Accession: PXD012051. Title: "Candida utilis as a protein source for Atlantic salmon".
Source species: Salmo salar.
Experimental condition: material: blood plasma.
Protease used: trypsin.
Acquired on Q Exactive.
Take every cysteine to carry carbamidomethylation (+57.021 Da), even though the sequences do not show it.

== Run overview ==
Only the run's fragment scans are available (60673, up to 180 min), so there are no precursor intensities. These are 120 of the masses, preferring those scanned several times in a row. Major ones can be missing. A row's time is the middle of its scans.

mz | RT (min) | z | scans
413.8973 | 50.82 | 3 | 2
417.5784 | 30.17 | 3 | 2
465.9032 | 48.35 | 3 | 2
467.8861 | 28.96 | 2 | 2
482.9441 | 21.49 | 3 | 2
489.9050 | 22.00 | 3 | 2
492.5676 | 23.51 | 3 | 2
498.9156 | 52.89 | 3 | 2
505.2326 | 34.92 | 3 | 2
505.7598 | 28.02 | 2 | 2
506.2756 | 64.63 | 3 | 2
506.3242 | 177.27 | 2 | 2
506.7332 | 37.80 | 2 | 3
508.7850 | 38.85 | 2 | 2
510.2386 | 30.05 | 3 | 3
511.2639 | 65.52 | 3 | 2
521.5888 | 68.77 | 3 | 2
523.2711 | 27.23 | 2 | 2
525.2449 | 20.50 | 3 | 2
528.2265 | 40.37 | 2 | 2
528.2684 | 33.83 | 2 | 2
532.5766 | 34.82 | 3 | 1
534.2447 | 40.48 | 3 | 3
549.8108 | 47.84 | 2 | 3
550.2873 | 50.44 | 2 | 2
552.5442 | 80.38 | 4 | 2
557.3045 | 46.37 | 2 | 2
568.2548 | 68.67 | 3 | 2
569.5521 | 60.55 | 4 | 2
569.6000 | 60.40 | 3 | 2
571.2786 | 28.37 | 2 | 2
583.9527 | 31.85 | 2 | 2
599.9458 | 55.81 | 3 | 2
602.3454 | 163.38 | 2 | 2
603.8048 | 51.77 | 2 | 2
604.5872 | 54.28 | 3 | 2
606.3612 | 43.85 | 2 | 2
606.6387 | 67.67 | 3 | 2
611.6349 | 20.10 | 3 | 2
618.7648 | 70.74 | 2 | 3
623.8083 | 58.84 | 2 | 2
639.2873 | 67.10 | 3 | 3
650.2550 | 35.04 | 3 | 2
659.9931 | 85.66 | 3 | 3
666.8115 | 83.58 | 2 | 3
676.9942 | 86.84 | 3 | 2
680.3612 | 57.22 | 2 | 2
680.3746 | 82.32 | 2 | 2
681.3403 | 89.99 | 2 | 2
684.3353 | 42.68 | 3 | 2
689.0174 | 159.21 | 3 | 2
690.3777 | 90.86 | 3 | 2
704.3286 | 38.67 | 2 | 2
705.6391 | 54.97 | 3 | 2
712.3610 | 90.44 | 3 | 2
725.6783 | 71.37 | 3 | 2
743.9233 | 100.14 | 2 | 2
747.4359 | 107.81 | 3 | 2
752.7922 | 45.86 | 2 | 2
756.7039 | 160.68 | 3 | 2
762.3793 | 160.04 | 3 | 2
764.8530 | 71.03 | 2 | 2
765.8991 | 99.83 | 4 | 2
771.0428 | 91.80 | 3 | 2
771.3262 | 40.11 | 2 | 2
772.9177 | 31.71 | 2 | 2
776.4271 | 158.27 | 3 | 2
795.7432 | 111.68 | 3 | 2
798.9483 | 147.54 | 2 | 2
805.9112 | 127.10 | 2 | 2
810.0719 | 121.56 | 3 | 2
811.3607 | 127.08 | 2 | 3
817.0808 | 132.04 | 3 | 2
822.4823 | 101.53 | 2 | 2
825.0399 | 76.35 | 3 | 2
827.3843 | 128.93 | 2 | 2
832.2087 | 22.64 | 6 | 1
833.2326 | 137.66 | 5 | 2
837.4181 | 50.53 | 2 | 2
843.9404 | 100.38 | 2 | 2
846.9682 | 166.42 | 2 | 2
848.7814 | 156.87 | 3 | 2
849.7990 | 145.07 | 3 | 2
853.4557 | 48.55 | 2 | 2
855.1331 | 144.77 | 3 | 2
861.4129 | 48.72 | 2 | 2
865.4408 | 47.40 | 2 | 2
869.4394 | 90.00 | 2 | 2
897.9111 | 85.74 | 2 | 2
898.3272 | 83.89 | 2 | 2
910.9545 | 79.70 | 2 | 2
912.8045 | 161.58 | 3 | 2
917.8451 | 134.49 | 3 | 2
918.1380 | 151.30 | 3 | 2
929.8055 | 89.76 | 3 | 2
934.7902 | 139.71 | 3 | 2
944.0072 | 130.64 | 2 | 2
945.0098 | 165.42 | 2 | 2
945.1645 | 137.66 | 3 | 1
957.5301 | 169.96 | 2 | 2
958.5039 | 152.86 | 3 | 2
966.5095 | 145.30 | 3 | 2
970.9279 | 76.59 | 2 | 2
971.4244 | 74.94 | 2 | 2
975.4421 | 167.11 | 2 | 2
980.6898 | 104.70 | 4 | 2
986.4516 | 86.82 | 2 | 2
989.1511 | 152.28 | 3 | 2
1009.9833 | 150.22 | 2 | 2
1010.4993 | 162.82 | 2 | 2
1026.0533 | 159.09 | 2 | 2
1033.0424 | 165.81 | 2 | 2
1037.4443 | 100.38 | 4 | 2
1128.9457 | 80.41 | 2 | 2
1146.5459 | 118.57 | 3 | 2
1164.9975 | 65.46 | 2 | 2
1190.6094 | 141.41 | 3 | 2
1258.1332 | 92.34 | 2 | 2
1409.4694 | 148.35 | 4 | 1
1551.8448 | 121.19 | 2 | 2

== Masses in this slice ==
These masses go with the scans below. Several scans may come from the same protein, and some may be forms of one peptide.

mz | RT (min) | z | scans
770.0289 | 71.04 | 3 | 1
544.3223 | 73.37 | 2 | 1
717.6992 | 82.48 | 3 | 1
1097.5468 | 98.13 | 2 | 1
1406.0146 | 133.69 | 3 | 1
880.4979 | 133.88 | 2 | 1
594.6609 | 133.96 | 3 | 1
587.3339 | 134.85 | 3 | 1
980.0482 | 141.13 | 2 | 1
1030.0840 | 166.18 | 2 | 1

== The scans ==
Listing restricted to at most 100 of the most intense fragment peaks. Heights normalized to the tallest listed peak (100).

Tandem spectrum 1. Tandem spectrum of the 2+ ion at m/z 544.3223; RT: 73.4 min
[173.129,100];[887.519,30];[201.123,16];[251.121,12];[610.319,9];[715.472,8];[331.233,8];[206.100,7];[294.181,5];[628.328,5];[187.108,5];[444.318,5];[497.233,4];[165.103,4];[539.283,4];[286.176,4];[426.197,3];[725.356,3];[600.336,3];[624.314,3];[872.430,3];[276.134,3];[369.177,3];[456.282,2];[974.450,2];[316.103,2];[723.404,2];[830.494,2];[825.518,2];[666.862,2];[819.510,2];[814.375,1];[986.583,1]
Assignments: [(331.233, "y3 +AIK"), (444.318, "y4 +L"), (715.472, "y7 +GLT"), (830.494, "y8 +D"), (887.519, "y9 +G"), (986.583, "y10 +V"), (201.123, "b2 +TV"), (173.129, "a2"), (286.176, "TLA internal")]
Ranking:
* TVGDGLTLAIK: 0.99
Protein: Catechol O-methyltransferase domain-containing protein 1-like (LOC106577229, A0A1S3N5N5)

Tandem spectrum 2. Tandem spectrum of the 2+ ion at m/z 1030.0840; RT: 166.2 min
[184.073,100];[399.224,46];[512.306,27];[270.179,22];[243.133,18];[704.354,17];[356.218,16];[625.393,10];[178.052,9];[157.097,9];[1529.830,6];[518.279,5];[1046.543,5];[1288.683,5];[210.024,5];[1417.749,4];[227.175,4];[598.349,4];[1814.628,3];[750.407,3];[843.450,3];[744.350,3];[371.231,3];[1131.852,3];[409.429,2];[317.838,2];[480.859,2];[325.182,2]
Assignments: [(157.097, "b2 +GV"), (270.179, "b3 +L"), (399.224, "b4 +E"), (512.306, "b5 +L"), (625.393, "b6 +I"), (1417.749, "y13-NH3"), (1529.830, "y14-H2O"), (356.218, "LEL internal")]
Ranking:
* GVLELIDSIPLPESRPAPR: 0.70
* another sequence or form: 0.30
Protein: Vacuolar protein sorting-associated protein 13A isoform X1 (LOC106580084, A0ABM3DJF3), if the peptide is right

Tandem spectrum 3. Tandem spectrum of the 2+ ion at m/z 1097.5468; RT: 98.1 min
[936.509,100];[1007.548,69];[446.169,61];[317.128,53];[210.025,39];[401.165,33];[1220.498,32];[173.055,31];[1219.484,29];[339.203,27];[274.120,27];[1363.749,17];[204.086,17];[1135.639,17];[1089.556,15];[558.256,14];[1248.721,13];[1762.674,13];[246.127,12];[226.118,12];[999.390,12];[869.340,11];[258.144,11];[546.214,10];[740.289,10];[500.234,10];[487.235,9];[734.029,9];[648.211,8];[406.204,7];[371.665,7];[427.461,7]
Assignments: [(936.509, "y8"), (1007.548, "y9 +A"), (1135.639, "y10 +K"), (1248.721, "y11 +L"), (1363.749, "y12 +D"), (173.055, "b1 +(+43.01)-E"), (401.165, "b3 +ID"), (500.234, "b4 +V"), (258.144, "a2")]
Ranking:
* (+43.01)-EIDVDSEDLKAPVTYSITR: 0.40
* another sequence or form: 0.60
Protein: Kininogen-1 (LOC106613935, A0A1S3T6N2), if the peptide is right

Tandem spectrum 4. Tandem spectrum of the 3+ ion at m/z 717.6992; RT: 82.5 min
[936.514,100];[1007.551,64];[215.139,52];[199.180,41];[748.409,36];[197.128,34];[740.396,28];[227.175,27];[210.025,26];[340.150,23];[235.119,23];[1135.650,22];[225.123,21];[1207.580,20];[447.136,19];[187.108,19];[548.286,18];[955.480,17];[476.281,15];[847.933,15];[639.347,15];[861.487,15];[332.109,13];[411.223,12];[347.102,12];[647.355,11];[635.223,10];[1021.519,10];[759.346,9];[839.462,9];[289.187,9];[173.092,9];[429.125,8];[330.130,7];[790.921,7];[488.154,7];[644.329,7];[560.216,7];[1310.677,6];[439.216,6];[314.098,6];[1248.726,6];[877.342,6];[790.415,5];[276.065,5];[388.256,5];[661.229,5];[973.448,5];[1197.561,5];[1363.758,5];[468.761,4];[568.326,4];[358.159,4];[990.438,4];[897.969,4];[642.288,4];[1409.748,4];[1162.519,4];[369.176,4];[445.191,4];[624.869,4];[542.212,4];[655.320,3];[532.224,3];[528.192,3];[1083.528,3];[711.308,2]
Assignments: [(476.281, "y4"), (639.347, "y5 +Y"), (740.396, "y6 +T"), (839.462, "y7 +V"), (936.514, "y8 +P"), (468.761, "y8++"), (1007.551, "y9 +A"), (1135.650, "y10 +K"), (568.326, "y10++"), (1248.726, "y11 +L"), (624.869, "y11++"), (1363.758, "y12 +D"), (790.415, "y14++ +SE"), (847.933, "y15++ +D"), (358.159, "b3 +EID"), (225.123, "b2-H2O"), (340.150, "b3-H2O"), (439.216, "b4-H2O"), (1197.561, "b11-H2O"), (215.139, "a2"), (197.128, "PV internal"), (314.098, "DSE-H2O internal"), (330.130, "DVD internal"), (332.109, "DSE internal"), (445.191, "SEDL internal"), (447.136, "DSED internal"), (790.921, "y14++ isotope")]
Ranking:
* EIDVDSEDLKAPVTYSITR: 0.99
Protein: Kininogen-1 (LOC106613935, A0A1S3T6N2)

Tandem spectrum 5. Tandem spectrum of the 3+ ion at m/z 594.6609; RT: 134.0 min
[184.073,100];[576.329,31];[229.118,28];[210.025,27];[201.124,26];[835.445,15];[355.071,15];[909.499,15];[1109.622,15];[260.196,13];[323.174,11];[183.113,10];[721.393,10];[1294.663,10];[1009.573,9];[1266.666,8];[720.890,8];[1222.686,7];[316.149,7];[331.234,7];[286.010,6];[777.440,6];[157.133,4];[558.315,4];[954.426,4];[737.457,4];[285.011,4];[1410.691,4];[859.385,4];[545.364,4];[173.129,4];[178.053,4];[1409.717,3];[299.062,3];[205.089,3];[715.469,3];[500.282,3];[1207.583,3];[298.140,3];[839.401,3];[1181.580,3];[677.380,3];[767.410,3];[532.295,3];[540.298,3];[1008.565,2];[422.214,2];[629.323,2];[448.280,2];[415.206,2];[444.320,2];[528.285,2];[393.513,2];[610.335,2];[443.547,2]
Against scan 1, this peptide measures about 694.33 Da heavier. Shared peaks include that scan's y3, y4 and y7.
Assignments: [(260.196, "y2 +IK"), (331.234, "y3 +A"), (444.320, "y4 +L"), (545.364, "y5 +T"), (715.469, "y7 +GL"), (909.499, "y9 +GD(+21.98)"), (1008.565, "y10 +V"), (1109.622, "y11 +T"), (1222.686, "y12 +L"), (677.380, "y13++ +M"), (720.890, "y14++ +S"), (777.440, "y15++ +L"), (229.118, "b2 +ID"), (835.445, "y8-NH3"), (201.124, "a2"), (298.140, "DLS-H2O internal"), (316.149, "DLS internal"), (721.393, "y14++ isotope")]
Ranking:
* IDLSMLTVGDGLTLAIK, carrying a sodium ion in place of a proton (+21.982 Da) at an undetermined site: 0.90
Protein: Catechol O-methyltransferase domain-containing protein 1-like (LOC106577229, A0A1S3N5N5)

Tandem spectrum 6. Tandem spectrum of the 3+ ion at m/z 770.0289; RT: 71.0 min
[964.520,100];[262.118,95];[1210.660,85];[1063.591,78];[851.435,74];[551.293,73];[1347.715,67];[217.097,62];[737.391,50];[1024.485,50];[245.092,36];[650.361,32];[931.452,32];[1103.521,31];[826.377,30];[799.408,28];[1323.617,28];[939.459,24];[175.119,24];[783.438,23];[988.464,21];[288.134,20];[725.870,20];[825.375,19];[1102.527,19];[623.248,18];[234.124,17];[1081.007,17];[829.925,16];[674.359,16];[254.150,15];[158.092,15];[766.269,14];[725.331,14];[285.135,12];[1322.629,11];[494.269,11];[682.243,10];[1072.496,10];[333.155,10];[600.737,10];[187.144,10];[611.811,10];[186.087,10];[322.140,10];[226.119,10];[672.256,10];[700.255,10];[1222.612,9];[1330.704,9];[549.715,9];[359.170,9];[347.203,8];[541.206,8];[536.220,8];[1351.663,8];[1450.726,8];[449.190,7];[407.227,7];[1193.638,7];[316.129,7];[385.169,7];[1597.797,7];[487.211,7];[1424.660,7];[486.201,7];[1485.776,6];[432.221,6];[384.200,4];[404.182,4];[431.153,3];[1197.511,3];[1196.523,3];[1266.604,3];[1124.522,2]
Assignments: [(175.119, "y1 +R"), (347.203, "y3 +AT"), (494.269, "y4 +F"), (551.293, "y5 +G"), (650.361, "y6 +V"), (737.391, "y7 +S"), (851.435, "y8 +N"), (964.520, "y9 +L"), (1063.591, "y10 +V"), (1210.660, "y11 +F"), (1347.715, "y12 +H"), (674.359, "y12++"), (829.925, "y15++ +SSH"), (988.464, "y18++ +DSD"), (1081.007, "y20++ +NA"), (262.118, "b2 +FN"), (333.155, "b3 +A"), (549.715, "b10++"), (623.248, "b11++ +F"), (158.092, "y1-NH3"), (1193.638, "y11-NH3"), (1072.496, "y20-NH3++"), (245.092, "b2-NH3"), (316.129, "b3-NH3"), (431.153, "b4-NH3"), (541.206, "b10-NH3++"), (234.124, "a2"), (186.087, "NA internal"), (285.135, "HF internal"), (384.200, "HFV internal"), (449.190, "SSHH internal")]
Ranking:
* FNADSDSSHHFVLNSVGFATR: 0.99
Protein: Kininogen-1 (LOC106613935, A0A1S3T6N2)

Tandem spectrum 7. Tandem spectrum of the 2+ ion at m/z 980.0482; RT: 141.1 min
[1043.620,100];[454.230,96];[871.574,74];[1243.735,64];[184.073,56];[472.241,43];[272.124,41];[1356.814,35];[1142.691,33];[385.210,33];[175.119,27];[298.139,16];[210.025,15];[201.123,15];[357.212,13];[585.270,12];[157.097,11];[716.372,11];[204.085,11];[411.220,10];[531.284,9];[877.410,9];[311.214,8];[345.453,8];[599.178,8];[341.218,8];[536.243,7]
Assignments: [(175.119, "y1 +R"), (871.574, "y8"), (1043.620, "y10 +GD"), (1142.691, "y11 +V"), (1243.735, "y12 +T"), (1356.814, "y13 +L"), (157.097, "b1 +(+43.01)-I"), (272.124, "b2 +D"), (385.210, "b3 +L"), (472.241, "b4 +S"), (716.372, "b6 +ML"), (454.230, "b4-H2O"), (585.270, "b5-H2O"), (357.212, "a3"), (201.123, "LS internal")]
Ranking:
* (+43.01)-IDLSMLTVGDGLTLAIKR: 0.90
Protein: Catechol O-methyltransferase domain-containing protein 1-like (LOC106577229, A0A1S3N5N5)

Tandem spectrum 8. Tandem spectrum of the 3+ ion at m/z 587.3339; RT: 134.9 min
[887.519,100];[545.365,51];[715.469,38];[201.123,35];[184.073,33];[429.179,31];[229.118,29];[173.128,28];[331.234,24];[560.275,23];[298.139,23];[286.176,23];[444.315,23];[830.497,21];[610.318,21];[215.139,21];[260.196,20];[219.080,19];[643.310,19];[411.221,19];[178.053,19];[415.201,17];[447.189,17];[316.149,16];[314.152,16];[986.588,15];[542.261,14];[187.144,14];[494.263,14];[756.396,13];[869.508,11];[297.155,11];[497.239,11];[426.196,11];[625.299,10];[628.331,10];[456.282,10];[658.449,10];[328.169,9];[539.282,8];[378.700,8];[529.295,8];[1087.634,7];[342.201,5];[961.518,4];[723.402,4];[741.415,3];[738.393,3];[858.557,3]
Compared with scan 5, the neutral mass is about 21.98 Da lighter. Shared peaks include that scan's b2, y2, y3, y4, y5 and y7. Moved by the same mass: that scan's y9 to 887.519, y10 to 986.588, y11 to 1087.634.
Assignments: [(260.196, "y2 +IK"), (331.234, "y3 +A"), (444.315, "y4 +L"), (545.365, "y5 +T"), (658.449, "y6 +L"), (715.469, "y7 +G"), (830.497, "y8 +D"), (887.519, "y9 +G"), (986.588, "y10 +V"), (1087.634, "y11 +T"), (229.118, "b2 +ID"), (342.201, "b3 +L"), (560.275, "b5 +SM"), (869.508, "y9-H2O"), (411.221, "b4-H2O"), (542.261, "b5-H2O"), (756.396, "b7-H2O"), (201.123, "a2"), (187.144, "LT-CO internal"), (215.139, "LT internal"), (219.080, "SM internal"), (286.176, "TLA internal"), (298.139, "DLS-H2O internal"), (316.149, "DLS internal"), (447.189, "DLSM internal")]
Ranking:
* IDLSMLTVGDGLTLAIK: 0.99
Protein: Catechol O-methyltransferase domain-containing protein 1-like (LOC106577229, A0A1S3N5N5)

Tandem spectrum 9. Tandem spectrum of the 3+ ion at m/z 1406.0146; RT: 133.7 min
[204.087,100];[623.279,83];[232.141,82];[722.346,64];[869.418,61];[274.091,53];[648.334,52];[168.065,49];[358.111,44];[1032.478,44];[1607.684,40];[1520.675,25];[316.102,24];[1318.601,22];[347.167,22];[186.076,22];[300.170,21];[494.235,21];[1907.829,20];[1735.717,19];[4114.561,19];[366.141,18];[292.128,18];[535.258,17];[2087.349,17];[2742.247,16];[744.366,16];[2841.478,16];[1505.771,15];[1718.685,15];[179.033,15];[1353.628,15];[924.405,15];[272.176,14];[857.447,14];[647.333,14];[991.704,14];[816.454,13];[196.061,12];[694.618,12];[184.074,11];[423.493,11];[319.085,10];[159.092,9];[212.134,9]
Assignments: [(232.141, "y2 +GR"), (347.167, "y3 +N(+0.98)"), (494.235, "y4 +F"), (623.279, "y5 +E"), (722.346, "y6 +V"), (869.418, "y7 +F"), (1032.478, "y8 +Y"), (1318.601, "y11 +GTQ"), (1520.675, "y13 +DS"), (1607.684, "y14 +S"), (1907.829, "y17 +TAQ"), (535.258, "b4"), (648.334, "b5 +L"), (292.128, "YQ internal")]
Ranking:
* YNEKLPYGNQLALYQILEASTAQSDSGTQYFVEFN(+0.98)GR: 0.90
Protein: Kininogen-1 (LOC106613935, A0A1S3T6N2)

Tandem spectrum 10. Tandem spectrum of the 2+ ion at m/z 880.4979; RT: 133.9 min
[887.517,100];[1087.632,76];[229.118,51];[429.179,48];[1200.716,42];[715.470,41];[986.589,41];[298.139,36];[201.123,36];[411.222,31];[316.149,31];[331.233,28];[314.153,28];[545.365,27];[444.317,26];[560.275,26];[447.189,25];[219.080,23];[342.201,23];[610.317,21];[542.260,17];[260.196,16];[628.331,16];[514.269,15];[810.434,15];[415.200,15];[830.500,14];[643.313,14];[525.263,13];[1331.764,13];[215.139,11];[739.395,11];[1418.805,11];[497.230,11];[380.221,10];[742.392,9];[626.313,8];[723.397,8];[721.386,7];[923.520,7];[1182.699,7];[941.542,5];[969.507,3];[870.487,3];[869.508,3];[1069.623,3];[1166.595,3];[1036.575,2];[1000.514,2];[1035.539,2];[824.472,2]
Same neutral mass as scan 8, at another charge. Recurring here: that scan's y3, y4, y5, y7, y8, y9, y10 and y11.
Assignments: [(260.196, "y2 +IK"), (331.233, "y3 +A"), (444.317, "y4 +L"), (545.365, "y5 +T"), (715.470, "y7 +GL"), (830.500, "y8 +D"), (887.517, "y9 +G"), (986.589, "y10 +V"), (1087.632, "y11 +T"), (1200.716, "y12 +L"), (1331.764, "y13 +M"), (229.118, "b2 +ID"), (342.201, "b3 +L"), (560.275, "b5 +SM"), (869.508, "y9-H2O"), (870.487, "y9-NH3"), (1069.623, "y11-H2O"), (1182.699, "y12-H2O"), (411.222, "b4-H2O"), (542.260, "b5-H2O"), (201.123, "a2"), (215.139, "LT internal"), (219.080, "SM internal"), (298.139, "DLS-H2O internal"), (316.149, "DLS internal"), (447.189, "DLSM internal")]
Ranking:
* IDLSMLTVGDGLTLAIK: 0.99
Protein: Catechol O-methyltransferase domain-containing protein 1-like (LOC106577229, A0A1S3N5N5)

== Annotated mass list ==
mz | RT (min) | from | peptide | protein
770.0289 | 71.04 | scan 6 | FNADSDSSHHFVLNSVGFATR | Kininogen-1 (A0A1S3T6N2)
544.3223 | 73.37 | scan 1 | TVGDGLTLAIK | Catechol O-methyltransferase domain-containing protein 1-like (A0A1S3N5N5)
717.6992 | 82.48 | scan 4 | EIDVDSEDLKAPVTYSITR | Kininogen-1 (A0A1S3T6N2)
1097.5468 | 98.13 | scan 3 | (+43.01)-EIDVDSEDLKAPVTYSITR (only a guess) | Kininogen-1 (A0A1S3T6N2), if the peptide is right
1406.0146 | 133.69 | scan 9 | YNEKLPYGNQLALYQILEASTAQSDSGTQYFVEFN(+0.98)GR | Kininogen-1 (A0A1S3T6N2)
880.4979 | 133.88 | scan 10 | IDLSMLTVGDGLTLAIK | Catechol O-methyltransferase domain-containing protein 1-like (A0A1S3N5N5)
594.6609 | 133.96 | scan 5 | IDLSMLTVGDGLTLAIK plus a sodium ion in place of a proton (+21.982 Da), site not determined | Catechol O-methyltransferase domain-containing protein 1-like (A0A1S3N5N5)
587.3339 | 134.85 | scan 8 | IDLSMLTVGDGLTLAIK | Catechol O-methyltransferase domain-containing protein 1-like (A0A1S3N5N5)
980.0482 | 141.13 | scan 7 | (+43.01)-IDLSMLTVGDGLTLAIKR | Catechol O-methyltransferase domain-containing protein 1-like (A0A1S3N5N5)
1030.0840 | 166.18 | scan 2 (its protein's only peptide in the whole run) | GVLELIDSIPLPESRPAPR (uncertain) | Vacuolar protein sorting-associated protein 13A isoform X1 (A0ABM3DJF3), if the peptide is right (rests on one peptide)

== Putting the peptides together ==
- Scans 1, 5, 7, 8 and 10: 3 peptides of Catechol O-methyltransferase domain-containing protein 1-like (LOC106577229, A0A1S3N5N5). These scans cover residues 230-247 of its 247 residues.
- Scans 4, 6 and 9: 3 peptides of Kininogen-1 (LOC106613935, A0A1S3T6N2). These scans cover residues 50-86 and 153-192 of its 371 residues. Scan 3 may belong here too.